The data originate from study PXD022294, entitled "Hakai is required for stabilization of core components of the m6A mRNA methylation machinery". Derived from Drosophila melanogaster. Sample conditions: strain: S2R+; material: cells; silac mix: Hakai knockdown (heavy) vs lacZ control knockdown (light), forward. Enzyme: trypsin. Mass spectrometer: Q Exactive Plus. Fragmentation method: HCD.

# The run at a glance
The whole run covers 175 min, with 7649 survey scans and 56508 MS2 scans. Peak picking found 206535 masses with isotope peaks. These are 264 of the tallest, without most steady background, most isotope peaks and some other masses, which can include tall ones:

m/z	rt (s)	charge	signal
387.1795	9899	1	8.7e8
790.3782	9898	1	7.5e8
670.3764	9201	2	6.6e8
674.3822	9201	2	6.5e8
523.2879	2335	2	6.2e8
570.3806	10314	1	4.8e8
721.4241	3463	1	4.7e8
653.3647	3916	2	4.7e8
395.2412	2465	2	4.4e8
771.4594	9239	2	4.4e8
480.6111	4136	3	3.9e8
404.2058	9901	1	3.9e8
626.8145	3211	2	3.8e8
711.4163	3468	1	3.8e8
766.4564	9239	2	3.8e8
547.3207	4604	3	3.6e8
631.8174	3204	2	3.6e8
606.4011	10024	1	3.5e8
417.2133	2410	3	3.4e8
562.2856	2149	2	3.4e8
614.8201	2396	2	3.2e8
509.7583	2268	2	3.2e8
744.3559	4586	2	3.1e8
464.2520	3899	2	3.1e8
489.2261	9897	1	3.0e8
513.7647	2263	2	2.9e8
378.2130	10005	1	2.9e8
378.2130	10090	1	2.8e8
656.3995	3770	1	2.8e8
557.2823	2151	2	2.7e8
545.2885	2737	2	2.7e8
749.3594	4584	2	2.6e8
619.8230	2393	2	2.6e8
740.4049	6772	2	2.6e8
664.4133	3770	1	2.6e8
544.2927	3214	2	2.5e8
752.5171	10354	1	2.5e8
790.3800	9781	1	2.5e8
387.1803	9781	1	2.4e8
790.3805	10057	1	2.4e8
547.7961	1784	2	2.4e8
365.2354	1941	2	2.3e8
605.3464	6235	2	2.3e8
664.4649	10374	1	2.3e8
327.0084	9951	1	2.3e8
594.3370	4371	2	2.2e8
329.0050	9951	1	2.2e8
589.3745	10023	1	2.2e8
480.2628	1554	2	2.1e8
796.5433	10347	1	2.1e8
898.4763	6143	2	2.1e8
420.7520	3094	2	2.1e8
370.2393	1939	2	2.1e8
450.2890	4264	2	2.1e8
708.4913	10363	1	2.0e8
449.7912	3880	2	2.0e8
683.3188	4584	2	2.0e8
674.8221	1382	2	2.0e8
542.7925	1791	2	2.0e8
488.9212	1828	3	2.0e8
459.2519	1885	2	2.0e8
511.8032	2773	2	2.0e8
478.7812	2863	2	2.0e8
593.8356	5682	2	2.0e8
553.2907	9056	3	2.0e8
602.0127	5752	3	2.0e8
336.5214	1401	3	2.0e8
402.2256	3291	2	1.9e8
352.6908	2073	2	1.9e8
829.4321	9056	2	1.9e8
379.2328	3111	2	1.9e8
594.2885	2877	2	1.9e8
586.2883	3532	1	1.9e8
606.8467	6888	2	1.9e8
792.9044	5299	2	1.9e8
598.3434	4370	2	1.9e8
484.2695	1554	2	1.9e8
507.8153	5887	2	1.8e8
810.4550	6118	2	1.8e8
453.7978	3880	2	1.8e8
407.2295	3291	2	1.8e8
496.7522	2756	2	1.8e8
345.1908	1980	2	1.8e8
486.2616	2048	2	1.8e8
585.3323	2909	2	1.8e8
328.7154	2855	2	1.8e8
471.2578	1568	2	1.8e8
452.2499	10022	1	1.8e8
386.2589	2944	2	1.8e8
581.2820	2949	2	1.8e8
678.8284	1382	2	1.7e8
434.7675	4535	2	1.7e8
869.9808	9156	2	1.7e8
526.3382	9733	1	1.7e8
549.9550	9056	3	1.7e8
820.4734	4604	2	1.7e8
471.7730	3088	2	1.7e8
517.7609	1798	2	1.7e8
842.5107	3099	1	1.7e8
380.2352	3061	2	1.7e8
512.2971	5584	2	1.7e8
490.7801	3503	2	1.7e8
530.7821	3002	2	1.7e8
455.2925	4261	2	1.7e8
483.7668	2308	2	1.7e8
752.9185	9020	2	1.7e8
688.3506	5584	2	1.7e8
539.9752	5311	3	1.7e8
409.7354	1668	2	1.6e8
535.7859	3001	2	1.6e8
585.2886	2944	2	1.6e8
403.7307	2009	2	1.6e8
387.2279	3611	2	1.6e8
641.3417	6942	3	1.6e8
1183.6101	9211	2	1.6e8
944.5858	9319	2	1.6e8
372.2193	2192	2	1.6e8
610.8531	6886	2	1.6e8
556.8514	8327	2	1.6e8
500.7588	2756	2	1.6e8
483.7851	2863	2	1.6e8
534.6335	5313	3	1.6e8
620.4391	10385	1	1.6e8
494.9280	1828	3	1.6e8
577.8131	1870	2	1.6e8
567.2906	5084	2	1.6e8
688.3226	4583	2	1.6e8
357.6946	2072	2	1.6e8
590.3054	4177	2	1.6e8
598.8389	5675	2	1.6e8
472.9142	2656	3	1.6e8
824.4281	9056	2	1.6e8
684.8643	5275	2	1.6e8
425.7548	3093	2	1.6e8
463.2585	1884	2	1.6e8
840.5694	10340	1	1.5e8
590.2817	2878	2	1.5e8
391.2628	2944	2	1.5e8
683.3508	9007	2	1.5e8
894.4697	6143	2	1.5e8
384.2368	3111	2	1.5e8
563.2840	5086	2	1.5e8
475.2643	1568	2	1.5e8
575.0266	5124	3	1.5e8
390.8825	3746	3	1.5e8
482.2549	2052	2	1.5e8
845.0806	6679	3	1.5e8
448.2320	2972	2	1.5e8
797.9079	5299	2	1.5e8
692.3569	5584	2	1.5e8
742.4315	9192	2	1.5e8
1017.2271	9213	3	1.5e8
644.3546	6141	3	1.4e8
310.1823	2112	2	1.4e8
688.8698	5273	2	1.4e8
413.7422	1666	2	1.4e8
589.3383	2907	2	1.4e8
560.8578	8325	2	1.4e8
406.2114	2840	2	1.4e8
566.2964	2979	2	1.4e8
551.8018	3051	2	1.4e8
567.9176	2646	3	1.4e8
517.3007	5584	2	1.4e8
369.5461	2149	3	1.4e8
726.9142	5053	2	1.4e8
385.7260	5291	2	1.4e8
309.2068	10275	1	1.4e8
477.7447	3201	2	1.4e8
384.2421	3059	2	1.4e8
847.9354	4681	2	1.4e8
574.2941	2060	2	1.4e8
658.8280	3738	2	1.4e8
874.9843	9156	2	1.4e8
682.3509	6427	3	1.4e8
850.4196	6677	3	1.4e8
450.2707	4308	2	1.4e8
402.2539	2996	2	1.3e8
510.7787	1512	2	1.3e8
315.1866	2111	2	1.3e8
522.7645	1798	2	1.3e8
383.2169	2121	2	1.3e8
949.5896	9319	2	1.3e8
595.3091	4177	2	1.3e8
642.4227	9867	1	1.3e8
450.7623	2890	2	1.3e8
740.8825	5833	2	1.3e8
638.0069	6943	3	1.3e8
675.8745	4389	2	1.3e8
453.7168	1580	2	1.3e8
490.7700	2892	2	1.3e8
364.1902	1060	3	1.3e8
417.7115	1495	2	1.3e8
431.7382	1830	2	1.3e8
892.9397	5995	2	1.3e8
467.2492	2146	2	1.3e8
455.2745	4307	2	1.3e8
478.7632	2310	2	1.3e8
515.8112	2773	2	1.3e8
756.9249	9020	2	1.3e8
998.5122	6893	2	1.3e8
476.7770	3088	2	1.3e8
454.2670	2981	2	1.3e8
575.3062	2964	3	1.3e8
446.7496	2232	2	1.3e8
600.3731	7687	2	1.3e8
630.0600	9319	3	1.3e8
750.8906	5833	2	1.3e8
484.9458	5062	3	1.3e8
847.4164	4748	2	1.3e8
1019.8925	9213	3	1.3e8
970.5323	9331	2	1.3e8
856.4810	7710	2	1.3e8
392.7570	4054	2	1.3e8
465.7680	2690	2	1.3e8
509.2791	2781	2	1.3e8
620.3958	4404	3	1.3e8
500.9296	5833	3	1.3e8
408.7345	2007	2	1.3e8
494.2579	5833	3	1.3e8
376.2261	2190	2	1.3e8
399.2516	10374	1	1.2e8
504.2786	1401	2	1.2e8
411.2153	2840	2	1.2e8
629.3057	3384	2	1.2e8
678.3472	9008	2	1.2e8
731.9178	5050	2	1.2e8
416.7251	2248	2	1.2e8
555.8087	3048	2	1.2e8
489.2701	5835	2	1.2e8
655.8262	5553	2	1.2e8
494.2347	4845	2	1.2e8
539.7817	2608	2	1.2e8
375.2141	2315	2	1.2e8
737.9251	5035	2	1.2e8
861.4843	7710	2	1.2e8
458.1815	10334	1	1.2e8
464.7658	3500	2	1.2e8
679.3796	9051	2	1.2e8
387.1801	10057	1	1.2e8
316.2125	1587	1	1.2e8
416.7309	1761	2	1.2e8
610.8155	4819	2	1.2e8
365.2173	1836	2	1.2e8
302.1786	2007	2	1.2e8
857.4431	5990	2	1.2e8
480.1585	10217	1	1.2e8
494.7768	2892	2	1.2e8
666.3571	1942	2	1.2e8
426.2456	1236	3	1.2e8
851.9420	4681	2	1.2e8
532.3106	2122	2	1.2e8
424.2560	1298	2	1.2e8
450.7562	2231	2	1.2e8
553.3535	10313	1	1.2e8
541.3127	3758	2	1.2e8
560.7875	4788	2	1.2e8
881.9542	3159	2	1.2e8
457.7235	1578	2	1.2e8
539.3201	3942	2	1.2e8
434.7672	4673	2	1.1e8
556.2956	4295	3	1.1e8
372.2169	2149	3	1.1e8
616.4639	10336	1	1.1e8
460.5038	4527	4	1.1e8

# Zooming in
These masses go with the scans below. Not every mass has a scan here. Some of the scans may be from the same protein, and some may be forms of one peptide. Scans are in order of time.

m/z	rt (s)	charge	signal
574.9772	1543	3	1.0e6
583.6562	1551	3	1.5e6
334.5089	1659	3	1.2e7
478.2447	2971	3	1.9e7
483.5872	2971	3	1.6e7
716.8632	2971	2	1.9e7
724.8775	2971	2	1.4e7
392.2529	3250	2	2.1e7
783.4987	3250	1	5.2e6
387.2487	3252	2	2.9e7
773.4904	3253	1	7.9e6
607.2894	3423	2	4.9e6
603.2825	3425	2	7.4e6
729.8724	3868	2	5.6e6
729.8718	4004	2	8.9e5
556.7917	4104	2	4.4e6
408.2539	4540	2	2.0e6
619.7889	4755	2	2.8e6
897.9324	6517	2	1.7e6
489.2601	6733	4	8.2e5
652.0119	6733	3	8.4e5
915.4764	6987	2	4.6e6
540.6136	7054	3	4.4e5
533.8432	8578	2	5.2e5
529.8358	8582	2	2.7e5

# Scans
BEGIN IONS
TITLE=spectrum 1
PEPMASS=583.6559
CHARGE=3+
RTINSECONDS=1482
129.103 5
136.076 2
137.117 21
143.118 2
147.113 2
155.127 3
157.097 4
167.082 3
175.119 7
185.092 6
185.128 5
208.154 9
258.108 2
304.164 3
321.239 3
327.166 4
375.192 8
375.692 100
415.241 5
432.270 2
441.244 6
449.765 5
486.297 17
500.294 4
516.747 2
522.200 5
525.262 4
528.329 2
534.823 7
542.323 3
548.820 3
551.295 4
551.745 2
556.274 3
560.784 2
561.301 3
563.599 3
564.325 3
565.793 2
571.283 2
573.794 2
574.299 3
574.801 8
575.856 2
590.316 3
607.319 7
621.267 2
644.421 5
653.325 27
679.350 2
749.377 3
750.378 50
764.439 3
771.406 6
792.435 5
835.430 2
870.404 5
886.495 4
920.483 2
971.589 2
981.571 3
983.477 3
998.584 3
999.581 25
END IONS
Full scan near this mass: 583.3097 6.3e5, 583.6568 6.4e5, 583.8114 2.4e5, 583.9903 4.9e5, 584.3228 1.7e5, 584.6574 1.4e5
Marked peaks:
y1 185.128
y2++ 157.097
y3 441.244
y4 556.274
y5 653.325
y5++ 327.166
y6 750.378
y6++ 375.692
y8 920.483
y9++ 525.262
y13++ 771.406
b2 208.154
b3 321.239
b5 564.325
b7++ 415.241
b8 886.495
b9 999.581
b9++ 500.294
b10++ 548.820
b4-NH3 432.270
b9-H2O 981.571
a9 971.589
Candidate peptides: {"AK(+8.01)IQDK(+8.01)EGIPPDQQR(+10.01)": 0.99}

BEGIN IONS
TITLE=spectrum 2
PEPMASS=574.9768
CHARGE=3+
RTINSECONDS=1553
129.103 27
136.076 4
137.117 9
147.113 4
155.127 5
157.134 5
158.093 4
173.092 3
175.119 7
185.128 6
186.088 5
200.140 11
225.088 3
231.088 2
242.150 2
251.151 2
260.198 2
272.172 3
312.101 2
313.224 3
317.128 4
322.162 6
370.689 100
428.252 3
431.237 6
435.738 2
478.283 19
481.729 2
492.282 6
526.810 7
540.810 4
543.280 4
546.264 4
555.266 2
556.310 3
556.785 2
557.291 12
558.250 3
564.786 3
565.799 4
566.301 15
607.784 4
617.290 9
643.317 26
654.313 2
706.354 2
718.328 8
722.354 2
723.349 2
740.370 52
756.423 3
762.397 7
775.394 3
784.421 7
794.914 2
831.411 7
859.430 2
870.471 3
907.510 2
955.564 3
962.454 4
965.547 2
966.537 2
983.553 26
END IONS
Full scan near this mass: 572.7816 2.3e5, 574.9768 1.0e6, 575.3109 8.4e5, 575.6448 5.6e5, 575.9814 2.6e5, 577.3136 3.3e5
Marked peaks:
y1 175.119
y3 431.237
y4 546.264
y5 643.317
y5++ 322.162
y6 740.370
y6++ 370.689
y13++ 762.397
b2 200.140
b3 313.224
b5 556.310
b8 870.471
b8++ 435.738
b9 983.553
b9++ 492.282
b10++ 540.810
y1-NH3 158.093
y6-H2O 722.354
y6-NH3 723.349
b9-H2O 965.547
a9 955.564
internal IQ 242.150
internal KEGI 428.252
Candidate peptides: {"AKIQDKEGIPPDQQR": 0.99}

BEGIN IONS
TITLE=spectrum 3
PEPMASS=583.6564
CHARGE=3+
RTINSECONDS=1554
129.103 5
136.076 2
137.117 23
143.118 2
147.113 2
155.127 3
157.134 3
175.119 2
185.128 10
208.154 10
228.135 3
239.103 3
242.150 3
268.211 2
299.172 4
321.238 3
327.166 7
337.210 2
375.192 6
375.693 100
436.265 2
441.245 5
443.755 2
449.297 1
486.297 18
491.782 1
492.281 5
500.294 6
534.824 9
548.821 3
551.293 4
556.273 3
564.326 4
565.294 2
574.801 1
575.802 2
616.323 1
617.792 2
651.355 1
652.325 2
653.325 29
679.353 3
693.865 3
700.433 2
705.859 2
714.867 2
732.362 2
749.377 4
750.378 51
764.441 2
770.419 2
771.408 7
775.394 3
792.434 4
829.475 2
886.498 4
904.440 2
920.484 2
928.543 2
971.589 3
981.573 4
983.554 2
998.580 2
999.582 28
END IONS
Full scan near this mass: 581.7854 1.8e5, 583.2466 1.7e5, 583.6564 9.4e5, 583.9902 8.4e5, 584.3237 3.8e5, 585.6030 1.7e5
Same precursor as scan 1. The peaks in common include scan 1's y3, y4, y5, y5++, y6, y6++, y8 and y13++.
Marked peaks:
y1 185.128
y3 441.245
y4 556.273
y5 653.325
y5++ 327.166
y6 750.378
y6++ 375.693
y8 920.484
y12++ 714.867
y13++ 771.408
b2 208.154
b3 321.238
b4 449.297
b5 564.326
b6 700.433
b7 829.475
b8 886.498
b8++ 443.755
b9 999.582
b9++ 500.294
b10++ 548.821
y6-H2O 732.362
y12-H2O++ 705.859
b9-H2O 981.573
b9-NH3++ 491.782
a9 971.589
internal IQ 242.150
internal K(+8.01)EGI 436.265
Candidate peptides: {"AK(+8.01)IQDK(+8.01)EGIPPDQQR(+10.01)": 0.99}

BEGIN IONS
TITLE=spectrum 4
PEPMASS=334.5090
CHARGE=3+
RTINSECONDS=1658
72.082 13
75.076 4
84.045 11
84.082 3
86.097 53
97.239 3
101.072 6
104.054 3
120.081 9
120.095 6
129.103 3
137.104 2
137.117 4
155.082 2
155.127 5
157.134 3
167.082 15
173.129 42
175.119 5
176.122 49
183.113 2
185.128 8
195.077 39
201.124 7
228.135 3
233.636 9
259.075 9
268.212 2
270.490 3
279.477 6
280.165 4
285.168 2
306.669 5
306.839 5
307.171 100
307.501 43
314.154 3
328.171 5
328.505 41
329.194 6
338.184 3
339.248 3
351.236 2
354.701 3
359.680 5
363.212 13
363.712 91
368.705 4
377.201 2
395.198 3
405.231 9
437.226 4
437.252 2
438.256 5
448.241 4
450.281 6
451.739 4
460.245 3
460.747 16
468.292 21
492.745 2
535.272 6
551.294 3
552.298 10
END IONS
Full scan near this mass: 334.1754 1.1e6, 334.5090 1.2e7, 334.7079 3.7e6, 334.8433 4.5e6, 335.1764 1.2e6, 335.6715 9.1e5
Marked peaks: no ion series assigned
Candidate peptides: unassigned

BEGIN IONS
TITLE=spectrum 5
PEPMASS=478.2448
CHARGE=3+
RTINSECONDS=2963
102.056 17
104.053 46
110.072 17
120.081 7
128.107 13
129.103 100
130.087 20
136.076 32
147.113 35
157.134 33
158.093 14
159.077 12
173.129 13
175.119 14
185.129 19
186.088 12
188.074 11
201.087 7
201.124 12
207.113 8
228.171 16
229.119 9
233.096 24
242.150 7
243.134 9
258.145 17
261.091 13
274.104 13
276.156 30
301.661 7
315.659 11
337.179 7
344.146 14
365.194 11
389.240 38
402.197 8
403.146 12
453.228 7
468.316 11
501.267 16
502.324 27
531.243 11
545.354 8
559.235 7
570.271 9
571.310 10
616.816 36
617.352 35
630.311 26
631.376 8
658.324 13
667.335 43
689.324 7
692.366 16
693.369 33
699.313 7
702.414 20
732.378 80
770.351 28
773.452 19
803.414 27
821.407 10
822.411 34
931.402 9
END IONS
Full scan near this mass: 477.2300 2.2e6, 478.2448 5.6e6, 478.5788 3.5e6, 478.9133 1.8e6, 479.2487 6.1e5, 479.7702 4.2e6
Marked peaks:
y1 147.113
y2 276.156
y3 389.240
y4 502.324
y5 617.352
y6 732.378
y7 803.414
y12++ 667.335
b2 228.171
b5 501.267
b6 630.311
b6++ 315.659
b9 931.402
y1-H2O 129.103
y1-NH3 130.087
y2-H2O 258.145
y12-H2O++ 658.324
internal TGD 274.104
internal DDL 344.146
internal KTGD 402.197
internal TGDE 403.146
imm E 102.056
Candidate peptides: {"VKTGDEADDLLEK": 0.99}

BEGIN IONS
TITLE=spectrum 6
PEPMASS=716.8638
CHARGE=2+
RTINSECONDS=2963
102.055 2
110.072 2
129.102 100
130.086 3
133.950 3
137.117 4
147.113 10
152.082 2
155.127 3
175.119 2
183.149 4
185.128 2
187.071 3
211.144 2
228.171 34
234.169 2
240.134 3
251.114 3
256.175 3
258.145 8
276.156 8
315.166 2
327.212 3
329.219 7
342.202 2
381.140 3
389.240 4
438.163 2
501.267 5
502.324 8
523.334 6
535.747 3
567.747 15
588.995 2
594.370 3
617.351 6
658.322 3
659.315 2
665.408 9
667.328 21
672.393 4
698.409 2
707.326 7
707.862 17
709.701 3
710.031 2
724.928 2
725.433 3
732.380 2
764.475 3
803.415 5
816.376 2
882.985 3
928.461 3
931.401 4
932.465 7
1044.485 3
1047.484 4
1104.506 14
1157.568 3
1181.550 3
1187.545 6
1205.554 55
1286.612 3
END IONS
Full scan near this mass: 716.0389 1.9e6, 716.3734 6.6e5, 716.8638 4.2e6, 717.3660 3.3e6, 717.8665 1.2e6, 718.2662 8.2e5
The same neutral mass as scan 5, at another charge and at about the same time. Shared peaks include scan 5's y1, y2, y3, y4, y5, y6, y7 and y12++.
Marked peaks:
y1 147.113
y2 276.156
y3 389.240
y4 502.324
y5 617.351
y6 732.380
y7 803.415
y8 932.465
y9 1047.484
y10 1104.506
y11 1205.554
y12++ 667.328
b2 228.171
b3 329.219
b5 501.267
b8 816.376
b9 931.401
b10 1044.485
b11 1157.568
b12 1286.612
y1-H2O 129.102
y1-NH3 130.086
y2-H2O 258.145
y11-H2O 1187.545
y12-H2O++ 658.322
b2-NH3 211.144
precursor-H2O++ 707.862
internal AD 187.071
internal DLL 342.202
imm E 102.055
Candidate peptides: {"VKTGDEADDLLEK": 0.99}

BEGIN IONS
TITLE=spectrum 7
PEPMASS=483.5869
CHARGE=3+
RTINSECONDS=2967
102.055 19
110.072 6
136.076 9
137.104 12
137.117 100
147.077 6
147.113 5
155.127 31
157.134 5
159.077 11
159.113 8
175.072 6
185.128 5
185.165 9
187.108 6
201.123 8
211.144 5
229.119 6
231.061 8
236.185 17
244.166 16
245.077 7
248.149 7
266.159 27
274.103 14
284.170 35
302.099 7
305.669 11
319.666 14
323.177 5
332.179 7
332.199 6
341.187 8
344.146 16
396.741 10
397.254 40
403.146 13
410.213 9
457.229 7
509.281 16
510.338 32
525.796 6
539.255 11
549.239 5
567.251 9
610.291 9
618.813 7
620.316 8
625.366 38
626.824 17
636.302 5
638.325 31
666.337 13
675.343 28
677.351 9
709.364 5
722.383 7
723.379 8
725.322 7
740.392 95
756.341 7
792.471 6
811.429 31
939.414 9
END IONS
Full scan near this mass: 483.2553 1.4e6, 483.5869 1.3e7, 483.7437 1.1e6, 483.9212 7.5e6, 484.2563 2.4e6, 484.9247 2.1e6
Marked peaks:
y1 155.127
y2 284.170
y3 397.254
y4 510.338
y5 625.366
y6 740.392
y7 811.429
y12++ 675.343
b2 236.185
b5 509.281
b6 638.325
b6++ 319.666
b7 709.364
b9 939.414
y1-H2O 137.117
y2-H2O 266.159
y6-H2O 722.383
y12-H2O++ 666.337
b6-H2O 620.316
internal TG 159.077
internal DL-CO 201.123
internal DL 229.119
internal DD 231.061
internal DE 245.077
internal TGD 274.103
internal GDE 302.099
internal DDL 344.146
internal TGDE 403.146
internal K(+8.01)TGD 410.213
internal DDLL 457.229
imm E 102.055
Candidate peptides: {"VK(+8.01)TGDEADDLLEK(+8.01)": 0.99}

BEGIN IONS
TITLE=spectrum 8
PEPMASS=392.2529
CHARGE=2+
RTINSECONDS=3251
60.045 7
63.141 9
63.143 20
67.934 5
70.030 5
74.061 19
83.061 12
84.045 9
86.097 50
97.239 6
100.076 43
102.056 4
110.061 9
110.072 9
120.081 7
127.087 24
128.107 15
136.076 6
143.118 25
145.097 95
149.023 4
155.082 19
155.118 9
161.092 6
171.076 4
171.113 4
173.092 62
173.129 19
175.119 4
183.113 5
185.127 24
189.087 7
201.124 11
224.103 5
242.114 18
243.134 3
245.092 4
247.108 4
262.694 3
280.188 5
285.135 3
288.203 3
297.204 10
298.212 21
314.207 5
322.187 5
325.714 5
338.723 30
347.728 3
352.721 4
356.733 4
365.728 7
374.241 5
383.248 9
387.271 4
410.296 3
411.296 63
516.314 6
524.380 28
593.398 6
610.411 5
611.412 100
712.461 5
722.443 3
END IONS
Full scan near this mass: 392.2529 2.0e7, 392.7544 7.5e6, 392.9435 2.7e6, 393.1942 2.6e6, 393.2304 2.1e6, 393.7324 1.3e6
Marked peaks:
y1 185.127
y2 298.212
y3 411.296
y4 524.380
y4++ 262.694
y5 611.412
y6 712.461
y6++ 356.733
b2 173.092
y5-H2O 593.398
y5-H2O++ 297.204
y6-H2O++ 347.728
b2-H2O 155.082
b3-H2O 242.114
a2 145.097
precursor-H2O++ 383.248
internal TS-CO 161.092
internal TS-H2O 171.076
internal SL-CO 173.129
internal SL-H2O 183.113
internal TS 189.087
internal SL 201.124
internal SLL 314.207
imm S 60.045
imm T 74.061
imm L/I 86.097
Candidate peptides: {"ATSLLLR(+10.01)": 0.99}

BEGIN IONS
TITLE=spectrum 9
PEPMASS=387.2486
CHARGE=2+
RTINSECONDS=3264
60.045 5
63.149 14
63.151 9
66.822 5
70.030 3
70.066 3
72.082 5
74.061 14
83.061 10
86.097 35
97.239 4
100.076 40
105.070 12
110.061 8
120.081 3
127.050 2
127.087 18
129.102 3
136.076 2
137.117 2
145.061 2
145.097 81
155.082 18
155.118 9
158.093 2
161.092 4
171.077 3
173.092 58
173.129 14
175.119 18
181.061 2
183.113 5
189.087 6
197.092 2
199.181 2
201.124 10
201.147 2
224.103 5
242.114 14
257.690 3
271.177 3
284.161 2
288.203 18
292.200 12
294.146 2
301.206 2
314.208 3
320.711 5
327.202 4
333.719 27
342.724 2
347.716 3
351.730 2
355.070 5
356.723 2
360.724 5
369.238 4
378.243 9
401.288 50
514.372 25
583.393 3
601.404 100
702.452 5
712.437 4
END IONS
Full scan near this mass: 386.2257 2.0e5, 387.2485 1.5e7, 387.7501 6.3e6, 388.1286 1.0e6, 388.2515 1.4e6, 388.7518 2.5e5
Against scan 8, the neutral mass is about 10.01 Da lighter. Recurring here: scan 8's b2. Moved by the same mass, divided by the ion's charge: that scan's y1 to 175.119, y2 to 288.203, y3 to 401.288, y4 to 514.372, y4++ to 257.690.
Marked peaks:
y1 175.119
y2 288.203
y3 401.288
y4 514.372
y4++ 257.690
y5 601.404
y5++ 301.206
y6 702.452
y6++ 351.730
b2 173.092
y1-NH3 158.093
y2-NH3 271.177
y5-H2O 583.393
y5-H2O++ 292.200
y6-H2O++ 342.724
b2-H2O 155.082
b3-H2O 242.114
a2 145.097
precursor-H2O++ 378.243
internal TS-CO 161.092
internal TS-H2O 171.077
internal SL-CO 173.129
internal SL-H2O 183.113
internal TS 189.087
internal SL 201.124
internal SLL 314.208
imm S 60.045
imm T 74.061
imm L/I 86.097
Candidate peptides: {"ATSLLLR": 0.99}

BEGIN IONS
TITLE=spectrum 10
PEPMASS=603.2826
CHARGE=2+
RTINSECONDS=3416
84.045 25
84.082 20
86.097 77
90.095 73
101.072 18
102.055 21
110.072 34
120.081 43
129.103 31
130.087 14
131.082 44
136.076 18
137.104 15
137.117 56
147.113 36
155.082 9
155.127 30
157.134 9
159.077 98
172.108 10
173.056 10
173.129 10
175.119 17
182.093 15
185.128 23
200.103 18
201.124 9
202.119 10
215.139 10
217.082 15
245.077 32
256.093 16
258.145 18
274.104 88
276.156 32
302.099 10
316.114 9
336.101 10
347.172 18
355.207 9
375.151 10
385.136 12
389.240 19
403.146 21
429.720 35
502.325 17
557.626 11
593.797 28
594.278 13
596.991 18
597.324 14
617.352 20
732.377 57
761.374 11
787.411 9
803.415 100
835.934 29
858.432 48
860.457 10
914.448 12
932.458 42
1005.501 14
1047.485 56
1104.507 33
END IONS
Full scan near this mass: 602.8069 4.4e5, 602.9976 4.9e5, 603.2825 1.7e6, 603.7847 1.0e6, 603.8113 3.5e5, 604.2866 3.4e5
Relative to scan 5, this peptide measures about 227.16 Da lighter. The peaks in common include that scan's y1, y2, y3, y4, y5, y6 and y7. Moved by the same mass: scan 5's b5 to 274.104 (b3 here), b6 to 403.146 (b4 here).
Marked peaks:
y1 147.113
y2 276.156
y3 389.240
y4 502.325
y5 617.352
y6 732.377
y7 803.415
y8 932.458
y9 1047.485
y10 1104.507
b2 159.077
b3 274.104
b4 403.146
y1-H2O 129.103
y1-NH3 130.087
y2-H2O 258.145
y8-H2O 914.448
b3-H2O 256.093
b4-H2O 385.136
a2 131.082
a4 375.151
precursor-H2O++ 594.278
internal GD 173.056
internal DE-CO 217.082
internal DE 245.077
internal GDE 302.099
internal DEA 316.114
imm E-H2O 84.045
imm K-NH3 84.082
imm L/I 86.097
imm E 102.055
Candidate peptides: {"TGDEADDLLEK": 0.99}

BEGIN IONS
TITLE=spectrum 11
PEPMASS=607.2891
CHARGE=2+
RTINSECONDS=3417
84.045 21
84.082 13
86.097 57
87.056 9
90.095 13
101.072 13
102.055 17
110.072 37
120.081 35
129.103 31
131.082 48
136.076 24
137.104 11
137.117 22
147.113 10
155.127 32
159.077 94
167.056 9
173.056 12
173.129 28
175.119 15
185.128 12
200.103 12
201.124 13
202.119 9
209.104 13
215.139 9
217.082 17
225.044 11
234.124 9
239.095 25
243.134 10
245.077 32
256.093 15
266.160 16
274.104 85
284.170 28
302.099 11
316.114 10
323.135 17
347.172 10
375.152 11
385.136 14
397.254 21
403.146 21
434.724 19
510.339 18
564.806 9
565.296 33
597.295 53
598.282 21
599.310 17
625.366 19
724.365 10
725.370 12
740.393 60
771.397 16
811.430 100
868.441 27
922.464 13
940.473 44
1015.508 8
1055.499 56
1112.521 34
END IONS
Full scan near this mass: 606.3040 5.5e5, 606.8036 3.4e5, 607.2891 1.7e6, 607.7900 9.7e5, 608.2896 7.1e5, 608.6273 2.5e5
Compared with scan 10, this peptide measures about 8.01 Da heavier. Shared peaks include that scan's b2, b3 and b4. Moved by the same mass: scan 10's y1 to 155.127, y2 to 284.170, y3 to 397.254, y4 to 510.339, y5 to 625.366.
Marked peaks:
y1 155.127
y2 284.170
y3 397.254
y4 510.339
y5 625.366
y6 740.393
y7 811.430
y8 940.473
y9 1055.499
y10 1112.521
b2 159.077
b3 274.104
b4 403.146
y1-H2O 137.117
y2-H2O 266.160
y8-H2O 922.464
b3-H2O 256.093
b4-H2O 385.136
a2 131.082
a4 375.152
precursor-H2O++ 598.282
internal GD 173.056
internal LE-CO 215.139
internal DE-CO 217.082
internal LE 243.134
internal DE 245.077
internal GDE 302.099
internal DEA 316.114
imm E-H2O 84.045
imm L/I 86.097
imm E 102.055
Candidate peptides: {"TGDEADDLLEK(+8.01)": 0.99}

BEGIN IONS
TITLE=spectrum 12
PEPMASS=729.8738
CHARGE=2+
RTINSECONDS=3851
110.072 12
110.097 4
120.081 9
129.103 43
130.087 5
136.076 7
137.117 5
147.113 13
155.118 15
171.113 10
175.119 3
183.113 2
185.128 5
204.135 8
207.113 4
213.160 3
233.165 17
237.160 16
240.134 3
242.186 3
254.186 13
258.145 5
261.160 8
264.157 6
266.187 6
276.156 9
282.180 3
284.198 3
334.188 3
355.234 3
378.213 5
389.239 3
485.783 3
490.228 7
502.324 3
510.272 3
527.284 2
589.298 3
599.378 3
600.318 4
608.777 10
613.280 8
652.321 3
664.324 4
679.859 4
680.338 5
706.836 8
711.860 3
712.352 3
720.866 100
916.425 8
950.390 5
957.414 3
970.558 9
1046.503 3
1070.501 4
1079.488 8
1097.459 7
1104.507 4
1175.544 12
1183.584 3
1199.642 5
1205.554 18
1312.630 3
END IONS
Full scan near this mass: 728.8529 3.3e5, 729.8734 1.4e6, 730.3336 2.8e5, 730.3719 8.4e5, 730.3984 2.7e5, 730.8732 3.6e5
Compared with scan 6, the neutral mass is about 26.02 Da heavier. Recurring here: scan 6's y1, y2, y3, y4, y10 and y11. Shifted by that mass: that scan's b2 to 254.186, b3 to 355.234, b5 to 527.284, b9 to 957.414, b10 to 1070.501.
Marked peaks:
y1 147.113
y2 276.156
y3 389.239
y4 502.324
y10 1104.507
y11 1205.554
b2 254.186
b3 355.234
b5 527.284
b9 957.414
b10 1070.501
b11 1183.584
b12 1312.630
y1-H2O 129.103
y1-NH3 130.087
y2-H2O 258.145
b2-NH3 237.160
precursor-H2O++ 720.866
Candidate peptides: {"(+26.02)-VKTGDEADDLLEK": 0.80}

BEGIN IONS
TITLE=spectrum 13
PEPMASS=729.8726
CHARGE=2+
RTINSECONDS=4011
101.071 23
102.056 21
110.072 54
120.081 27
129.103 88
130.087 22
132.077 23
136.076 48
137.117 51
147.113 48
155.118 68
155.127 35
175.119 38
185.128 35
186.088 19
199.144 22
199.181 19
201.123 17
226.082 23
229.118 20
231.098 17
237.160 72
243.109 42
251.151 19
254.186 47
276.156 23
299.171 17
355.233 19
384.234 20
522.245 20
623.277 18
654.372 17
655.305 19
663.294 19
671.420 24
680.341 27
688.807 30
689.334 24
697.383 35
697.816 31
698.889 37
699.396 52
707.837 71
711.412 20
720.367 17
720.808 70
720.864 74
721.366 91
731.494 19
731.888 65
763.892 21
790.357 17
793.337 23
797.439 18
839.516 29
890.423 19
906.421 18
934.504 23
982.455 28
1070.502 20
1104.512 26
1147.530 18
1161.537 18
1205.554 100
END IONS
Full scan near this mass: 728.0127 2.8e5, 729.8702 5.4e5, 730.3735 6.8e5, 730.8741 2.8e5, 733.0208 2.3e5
Marked peaks:
y1 147.113
y2 276.156
y10 1104.512
y11 1205.554
b2 254.186
b3 355.233
b10 1070.502
y1-H2O 129.103
y1-NH3 130.087
b2-NH3 237.160
precursor-H2O++ 720.864
imm E 102.056
precursor-H2O++ 13C 721.366
Candidate peptides: {"(+26.02)-VKTGDEADDLLEK": 0.35}

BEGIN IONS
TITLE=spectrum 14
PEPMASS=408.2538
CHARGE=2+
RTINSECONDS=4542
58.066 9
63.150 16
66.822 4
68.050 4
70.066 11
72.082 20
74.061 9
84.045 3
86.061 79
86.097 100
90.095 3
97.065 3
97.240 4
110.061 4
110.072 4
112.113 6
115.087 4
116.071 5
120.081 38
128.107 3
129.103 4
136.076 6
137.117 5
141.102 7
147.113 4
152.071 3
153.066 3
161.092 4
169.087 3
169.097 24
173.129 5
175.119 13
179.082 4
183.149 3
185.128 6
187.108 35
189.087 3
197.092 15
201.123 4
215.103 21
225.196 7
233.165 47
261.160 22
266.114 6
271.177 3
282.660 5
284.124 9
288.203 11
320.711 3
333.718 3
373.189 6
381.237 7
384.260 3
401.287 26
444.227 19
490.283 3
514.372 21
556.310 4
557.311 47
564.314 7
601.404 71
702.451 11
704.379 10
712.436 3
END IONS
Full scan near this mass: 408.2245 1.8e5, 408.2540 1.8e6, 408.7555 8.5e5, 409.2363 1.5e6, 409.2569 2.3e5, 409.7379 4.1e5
Compared with scan 9, the neutral mass is about 42.01 Da heavier. Shared peaks include scan 9's y1, y2, y3, y4, y5 and y6. Moved by the same mass: that scan's b2 to 215.103.
Marked peaks:
y1 175.119
y2 288.203
y3 401.287
y4 514.372
y5 601.404
y6 702.451
b2 215.103
y2-NH3 271.177
y3-NH3 384.260
b2-H2O 197.092
b3-H2O 284.124
a1 86.061
a2 187.108
internal TS-CO 161.092
internal SL-CO 173.129
internal TS 189.087
internal SL 201.123
imm T 74.061
imm L/I 86.097
Candidate peptides: {"(+42.01)-ATSLLLR": 0.85}

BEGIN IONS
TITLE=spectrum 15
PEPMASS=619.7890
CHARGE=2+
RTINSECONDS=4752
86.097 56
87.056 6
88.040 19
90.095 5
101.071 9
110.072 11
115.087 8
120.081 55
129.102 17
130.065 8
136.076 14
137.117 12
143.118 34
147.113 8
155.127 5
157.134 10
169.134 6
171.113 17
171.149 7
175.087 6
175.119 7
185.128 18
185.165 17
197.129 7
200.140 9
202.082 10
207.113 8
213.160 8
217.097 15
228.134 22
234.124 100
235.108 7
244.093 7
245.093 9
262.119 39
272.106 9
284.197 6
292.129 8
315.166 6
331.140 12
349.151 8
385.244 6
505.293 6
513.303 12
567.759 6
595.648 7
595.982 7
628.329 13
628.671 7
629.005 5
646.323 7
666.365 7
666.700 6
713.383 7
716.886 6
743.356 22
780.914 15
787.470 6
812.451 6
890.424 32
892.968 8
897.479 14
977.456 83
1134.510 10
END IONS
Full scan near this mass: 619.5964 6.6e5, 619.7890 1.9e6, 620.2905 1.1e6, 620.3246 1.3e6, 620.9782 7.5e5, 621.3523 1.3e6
Marked peaks:
y1 185.128
y3 385.244
y4 513.303
y5 628.329
y6 743.356
y7 890.424
y8 977.456
b2 262.119
b3 349.151
b2-NH3 245.093
b3-H2O 331.140
a1 87.056
a2 234.124
internal FS-CO 207.113
internal FS-H2O 217.097
internal FS 235.108
internal DQ 244.093
imm L/I 86.097
imm D 88.040
imm Q 101.071
imm F 120.081
Candidate peptides: {"NFSFDDQSIR(+10.01)": 0.99}

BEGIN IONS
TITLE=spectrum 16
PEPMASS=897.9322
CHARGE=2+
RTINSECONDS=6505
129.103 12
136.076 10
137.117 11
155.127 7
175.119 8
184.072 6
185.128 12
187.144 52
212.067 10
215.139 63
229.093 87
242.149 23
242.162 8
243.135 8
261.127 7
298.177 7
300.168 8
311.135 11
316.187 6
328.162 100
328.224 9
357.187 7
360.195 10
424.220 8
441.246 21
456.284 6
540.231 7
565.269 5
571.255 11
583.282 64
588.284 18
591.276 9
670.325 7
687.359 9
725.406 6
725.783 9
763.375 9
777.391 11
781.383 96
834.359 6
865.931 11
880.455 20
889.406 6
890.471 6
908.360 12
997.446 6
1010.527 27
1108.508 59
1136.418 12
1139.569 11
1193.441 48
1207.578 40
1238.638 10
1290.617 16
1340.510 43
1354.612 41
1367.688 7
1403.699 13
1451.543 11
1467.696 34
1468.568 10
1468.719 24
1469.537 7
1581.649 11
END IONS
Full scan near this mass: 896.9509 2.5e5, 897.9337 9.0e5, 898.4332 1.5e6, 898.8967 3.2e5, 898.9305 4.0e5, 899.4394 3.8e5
Marked peaks:
y1 155.127
y2 242.162
y3 357.187
y5 583.282
y7 781.383
y8 880.455
y9 1108.508
y10 1207.578
y11 1354.612
y12 1467.696
b2 229.093
b3 328.162
b4 441.246
b5 588.284
y1-H2O 137.117
y5-H2O 565.269
y7-H2O 763.375
y11-CH4SO 1290.617
y12-CH4SO 1403.699
b2-NH3 212.067
b3-NH3 311.135
b4-NH3 424.220
b5-NH3 571.255
b6-NH3 670.325
b8-NH3 997.446
a3 300.168
precursor-CH4SO++ 865.931
internal LM(+15.99) 261.127
internal VPT 298.177
internal VLM(+15.99) 360.195
internal PTPED 540.231
Candidate peptides: {"NNVLM(+15.99)VC(+125.05)VPTPEDSK(+8.01)": 0.99}

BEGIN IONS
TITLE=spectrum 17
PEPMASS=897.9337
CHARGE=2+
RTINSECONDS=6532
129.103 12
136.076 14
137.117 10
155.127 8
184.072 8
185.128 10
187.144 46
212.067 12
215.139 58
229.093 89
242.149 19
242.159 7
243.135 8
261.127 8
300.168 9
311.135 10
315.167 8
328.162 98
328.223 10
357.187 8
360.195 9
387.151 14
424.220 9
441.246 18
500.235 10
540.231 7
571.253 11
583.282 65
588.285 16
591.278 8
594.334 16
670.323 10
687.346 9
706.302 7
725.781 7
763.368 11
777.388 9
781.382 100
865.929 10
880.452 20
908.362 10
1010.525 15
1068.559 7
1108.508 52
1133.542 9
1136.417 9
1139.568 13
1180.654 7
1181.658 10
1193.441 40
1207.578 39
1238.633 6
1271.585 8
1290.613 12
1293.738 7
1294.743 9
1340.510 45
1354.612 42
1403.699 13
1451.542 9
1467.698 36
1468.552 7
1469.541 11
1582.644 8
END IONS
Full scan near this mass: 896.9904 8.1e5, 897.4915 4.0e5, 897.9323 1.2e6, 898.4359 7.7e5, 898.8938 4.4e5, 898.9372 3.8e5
Same precursor as scan 16 and at about the same time. The peaks in common include scan 16's y3, y5, y7, y8, y9, y10, y11 and y12.
Marked peaks:
y1 155.127
y2 242.159
y3 357.187
y5 583.282
y7 781.382
y8 880.452
y9 1108.508
y10 1207.578
y11 1354.612
y12 1467.698
b2 229.093
b3 328.162
b4 441.246
b5 588.285
b6 687.346
y1-H2O 137.117
y7-H2O 763.368
y11-CH4SO 1290.613
y12-CH4SO 1403.699
b2-NH3 212.067
b3-NH3 311.135
b4-NH3 424.220
b5-NH3 571.253
b6-NH3 670.323
a3 300.168
precursor-CH4SO++ 865.929
internal LM(+15.99) 261.127
internal VLM(+15.99) 360.195
internal PTPED 540.231
Candidate peptides: {"NNVLM(+15.99)VC(+125.05)VPTPEDSK(+8.01)": 0.99}

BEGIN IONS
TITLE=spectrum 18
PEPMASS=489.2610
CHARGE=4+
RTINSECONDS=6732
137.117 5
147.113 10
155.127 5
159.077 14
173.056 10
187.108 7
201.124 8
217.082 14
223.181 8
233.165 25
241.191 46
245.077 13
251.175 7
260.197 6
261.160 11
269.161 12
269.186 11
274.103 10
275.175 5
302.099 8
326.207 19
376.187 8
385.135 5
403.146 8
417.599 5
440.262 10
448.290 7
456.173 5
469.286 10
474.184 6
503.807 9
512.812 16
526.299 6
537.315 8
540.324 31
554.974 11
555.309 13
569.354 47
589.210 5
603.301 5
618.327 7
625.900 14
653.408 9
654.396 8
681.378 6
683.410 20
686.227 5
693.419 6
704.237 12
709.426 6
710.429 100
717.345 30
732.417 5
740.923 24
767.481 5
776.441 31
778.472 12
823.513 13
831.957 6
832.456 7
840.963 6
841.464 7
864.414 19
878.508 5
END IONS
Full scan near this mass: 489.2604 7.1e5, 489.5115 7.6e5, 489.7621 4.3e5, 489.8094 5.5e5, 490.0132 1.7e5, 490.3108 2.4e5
Against scan 10, this peptide measures about 748.46 Da heavier. Shared peaks include that scan's b2, b3, b4 and y1.
Marked peaks:
y1 147.113
y2 260.197
y4 526.299
y5 654.396
y6 767.481
y7++ 448.290
y8++ 512.812
y9++ 569.354
y10++ 625.900
y10+++ 417.599
y11++ 683.410
y12++ 740.923
y13++ 776.441
y14++ 840.963
y16+++ 618.327
b2 159.077
b3 274.103
b4 403.146
b5 474.184
b6 589.210
b7 704.237
y8-H2O++ 503.807
y12-NH3++ 732.417
y14-H2O++ 831.957
y14-NH3++ 832.456
b4-H2O 385.135
b5-H2O 456.173
b7-H2O 686.227
internal GDE 302.099
y14++ 13C 841.464
Candidate peptides: {"TGDEADDLLEKIKEHIK": 0.99}

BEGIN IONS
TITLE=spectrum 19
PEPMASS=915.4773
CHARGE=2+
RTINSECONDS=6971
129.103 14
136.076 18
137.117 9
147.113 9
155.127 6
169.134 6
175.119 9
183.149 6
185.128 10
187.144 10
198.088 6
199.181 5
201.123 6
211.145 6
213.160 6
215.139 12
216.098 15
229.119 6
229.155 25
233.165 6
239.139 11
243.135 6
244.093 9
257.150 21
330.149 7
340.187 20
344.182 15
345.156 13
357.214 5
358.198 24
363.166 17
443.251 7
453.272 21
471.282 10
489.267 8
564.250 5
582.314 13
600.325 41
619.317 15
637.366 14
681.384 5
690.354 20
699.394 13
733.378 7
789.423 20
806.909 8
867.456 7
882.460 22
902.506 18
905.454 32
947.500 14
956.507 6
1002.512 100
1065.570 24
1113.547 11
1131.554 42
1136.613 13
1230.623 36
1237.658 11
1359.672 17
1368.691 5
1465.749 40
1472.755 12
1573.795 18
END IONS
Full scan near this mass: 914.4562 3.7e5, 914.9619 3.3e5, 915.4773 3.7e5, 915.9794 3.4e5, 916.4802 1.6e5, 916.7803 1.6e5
Marked peaks:
y1 147.113
y4 489.267
y8 905.454
y9 1002.512
y10 1131.554
y11 1230.623
y12 1359.672
y13 1472.755
y14 1573.795
b2 257.150
b3 358.198
b4 471.282
b5 600.325
b6 699.394
y1-H2O 129.103
y10-H2O 1113.547
b2-H2O 239.139
b3-H2O 340.187
b4-H2O 453.272
b5-H2O 582.314
b6-H2O 681.384
a2 229.155
internal IT-CO 187.144
internal EV-CO 201.123
internal IT 215.139
internal EN-CO 216.098
internal EV 229.119
internal LE 243.135
internal EN 244.093
internal TLE 344.182
internal TLEV 443.251
Candidate peptides: {"(+42.01)-TITLEVEPSDTIENVK": 0.65}

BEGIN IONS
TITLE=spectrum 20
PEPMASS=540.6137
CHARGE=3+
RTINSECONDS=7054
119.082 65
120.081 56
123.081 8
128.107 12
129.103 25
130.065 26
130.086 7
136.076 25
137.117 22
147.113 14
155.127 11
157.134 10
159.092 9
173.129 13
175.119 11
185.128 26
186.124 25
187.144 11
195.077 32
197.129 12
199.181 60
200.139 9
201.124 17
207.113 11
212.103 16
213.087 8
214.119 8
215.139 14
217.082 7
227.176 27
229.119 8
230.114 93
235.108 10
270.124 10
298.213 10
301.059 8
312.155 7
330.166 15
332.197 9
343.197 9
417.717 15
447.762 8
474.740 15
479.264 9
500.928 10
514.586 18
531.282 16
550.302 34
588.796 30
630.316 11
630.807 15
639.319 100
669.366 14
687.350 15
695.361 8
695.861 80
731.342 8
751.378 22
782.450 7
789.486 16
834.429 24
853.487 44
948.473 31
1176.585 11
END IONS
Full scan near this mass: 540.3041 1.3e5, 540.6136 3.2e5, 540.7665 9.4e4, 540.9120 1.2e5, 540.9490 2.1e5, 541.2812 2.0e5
Marked peaks:
y1 185.128
y2 332.197
y3 479.264
y4 550.302
y6 834.429
y6++ 417.717
y7 948.473
y7++ 474.740
y8++ 531.282
y9 1176.585
y9++ 588.796
y10++ 639.319
y11++ 695.861
b2 230.114
b3 343.197
y10-H2O++ 630.316
y10-NH3++ 630.807
y11-NH3++ 687.350
y12-NH3++ 751.378
b2-H2O 212.103
b2-NH3 213.087
internal IT-CO 187.144
internal IT-H2O 197.129
internal DI-CO 201.124
internal IT 215.139
internal TD 217.082
internal DI 229.119
internal ITD-H2O 312.155
internal ITD 330.166
imm F 120.081
Candidate peptides: {"TQITDINHFAFFR(+10.01)": 0.99}

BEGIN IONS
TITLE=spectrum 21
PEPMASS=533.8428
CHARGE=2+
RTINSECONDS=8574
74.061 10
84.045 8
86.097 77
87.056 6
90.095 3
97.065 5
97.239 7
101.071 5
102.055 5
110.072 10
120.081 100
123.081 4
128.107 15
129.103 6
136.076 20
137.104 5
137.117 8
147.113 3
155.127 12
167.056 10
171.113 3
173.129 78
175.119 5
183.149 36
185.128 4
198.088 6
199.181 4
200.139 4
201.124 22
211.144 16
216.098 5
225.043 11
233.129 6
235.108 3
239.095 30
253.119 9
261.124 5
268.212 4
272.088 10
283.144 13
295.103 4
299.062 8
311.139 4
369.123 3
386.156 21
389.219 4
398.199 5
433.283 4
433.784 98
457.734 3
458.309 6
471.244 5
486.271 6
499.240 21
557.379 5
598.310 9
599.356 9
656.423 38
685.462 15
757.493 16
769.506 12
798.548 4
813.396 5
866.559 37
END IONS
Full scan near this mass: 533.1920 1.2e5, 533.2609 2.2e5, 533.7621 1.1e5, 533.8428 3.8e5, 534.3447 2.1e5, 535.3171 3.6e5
Marked peaks:
y1 155.127
y2 268.212
y5 656.423
y6 769.506
y7 866.559
y7++ 433.784
b2 201.124
y1-H2O 137.117
a2 173.129
internal IP-CO 183.149
internal IP 211.144
internal IFQ 389.219
internal PIFQ 486.271
internal PIFQL 599.356
imm Q-NH3 84.045
imm L/I 86.097
imm Q 101.071
imm F 120.081
Candidate peptides: {"SIPIFQLLK(+8.01)": 0.98}

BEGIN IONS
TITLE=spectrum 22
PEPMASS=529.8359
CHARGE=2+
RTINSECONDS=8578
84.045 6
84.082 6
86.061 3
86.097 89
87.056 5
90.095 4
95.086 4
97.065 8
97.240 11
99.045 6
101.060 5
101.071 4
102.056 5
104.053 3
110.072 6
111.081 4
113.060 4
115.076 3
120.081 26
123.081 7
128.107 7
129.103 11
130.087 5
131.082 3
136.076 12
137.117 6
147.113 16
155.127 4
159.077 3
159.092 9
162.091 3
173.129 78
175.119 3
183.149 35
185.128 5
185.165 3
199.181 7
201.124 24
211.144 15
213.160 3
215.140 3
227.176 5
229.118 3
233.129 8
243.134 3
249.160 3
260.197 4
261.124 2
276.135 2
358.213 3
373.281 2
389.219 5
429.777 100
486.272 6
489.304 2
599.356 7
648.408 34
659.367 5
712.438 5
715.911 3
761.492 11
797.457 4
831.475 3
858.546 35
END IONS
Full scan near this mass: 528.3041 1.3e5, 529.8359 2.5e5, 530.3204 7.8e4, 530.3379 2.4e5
Relative to scan 21, this peptide measures about 8.01 Da lighter. Shared peaks include scan 21's b2. Moved by the same mass: scan 21's y1 to 147.113, y2 to 260.197, y5 to 648.408, y6 to 761.492, y7 to 858.546.
Marked peaks:
y1 147.113
y2 260.197
y3 373.281
y5 648.408
y6 761.492
y7 858.546
y7++ 429.777
b2 201.124
y1-H2O 129.103
y1-NH3 130.087
a2 173.129
internal IP-CO 183.149
internal LL-CO 199.181
internal IP 211.144
internal LL 227.176
internal FQ 276.135
internal PIF 358.213
internal IFQ 389.219
internal PIFQ 486.272
internal PIFQL 599.356
internal PIFQLL 712.438
imm Q-NH3 84.045
imm K-NH3 84.082
imm L/I 86.097
imm Q 101.071
imm F 120.081
Candidate peptides: {"SIPIFQLLK": 0.99}

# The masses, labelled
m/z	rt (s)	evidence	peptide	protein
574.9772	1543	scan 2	AKIQDKEGIPPDQQR	RpL40 (or a close relative)
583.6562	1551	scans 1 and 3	AK(+8.01)IQDK(+8.01)EGIPPDQQR(+10.01)	RpL40 (or a close relative)
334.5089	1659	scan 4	unlabelled	-
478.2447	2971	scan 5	VKTGDEADDLLEK	Nup50
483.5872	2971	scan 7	VK(+8.01)TGDEADDLLEK(+8.01)	Nup50
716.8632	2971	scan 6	VKTGDEADDLLEK	Nup50
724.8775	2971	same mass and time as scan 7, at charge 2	VK(+8.01)TGDEADDLLEK(+8.01)	Nup50
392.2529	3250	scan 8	ATSLLLR(+10.01)	Nup50
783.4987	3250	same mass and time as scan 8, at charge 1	ATSLLLR(+10.01)	Nup50
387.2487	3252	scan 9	ATSLLLR	Nup50
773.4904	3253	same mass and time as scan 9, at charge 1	ATSLLLR	Nup50
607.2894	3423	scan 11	TGDEADDLLEK(+8.01)	Nup50
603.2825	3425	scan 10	TGDEADDLLEK	Nup50
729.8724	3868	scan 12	(+26.02)-VKTGDEADDLLEK (uncertain)	Nup50, if the peptide is right
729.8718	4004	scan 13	(+26.02)-VKTGDEADDLLEK (only a guess)	Nup50, if the peptide is right
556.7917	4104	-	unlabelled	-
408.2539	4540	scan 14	(+42.01)-ATSLLLR	Nup50
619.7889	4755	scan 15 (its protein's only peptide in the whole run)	NFSFDDQSIR(+10.01)	Nmda1 (rests on one peptide)
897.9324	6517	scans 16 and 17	NNVLM(+15.99)VC(+125.05)VPTPEDSK(+8.01)	Nup50
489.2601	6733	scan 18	TGDEADDLLEKIKEHIK	Nup50
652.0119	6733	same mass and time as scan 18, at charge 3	TGDEADDLLEKIKEHIK	Nup50
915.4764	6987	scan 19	(+42.01)-TITLEVEPSDTIENVK (uncertain)	RpL40 (or a close relative), if the peptide is right
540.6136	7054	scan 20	TQITDINHFAFFR(+10.01)	RE40923p (Q8I0T1)
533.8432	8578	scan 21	SIPIFQLLK(+8.01)	RE40923p (Q8I0T1)
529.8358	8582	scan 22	SIPIFQLLK	RE40923p (Q8I0T1)

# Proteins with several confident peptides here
- Scans 5, 6, 7, 8, 9, 10, 11, 14, 16, 17 and 18: 5 peptides of Nuclear pore complex protein Nup50 (Nup50, Q7K0D8). These scans cover residues 524-564 of its 564 residues. Scans 12 and 13 may belong here too.
- Scans 20, 21 and 22: 2 peptides of RE40923p (BcDNA:RE40923, Q8I0T1). These scans cover residues 3-15 and 289-297 of its 475 residues.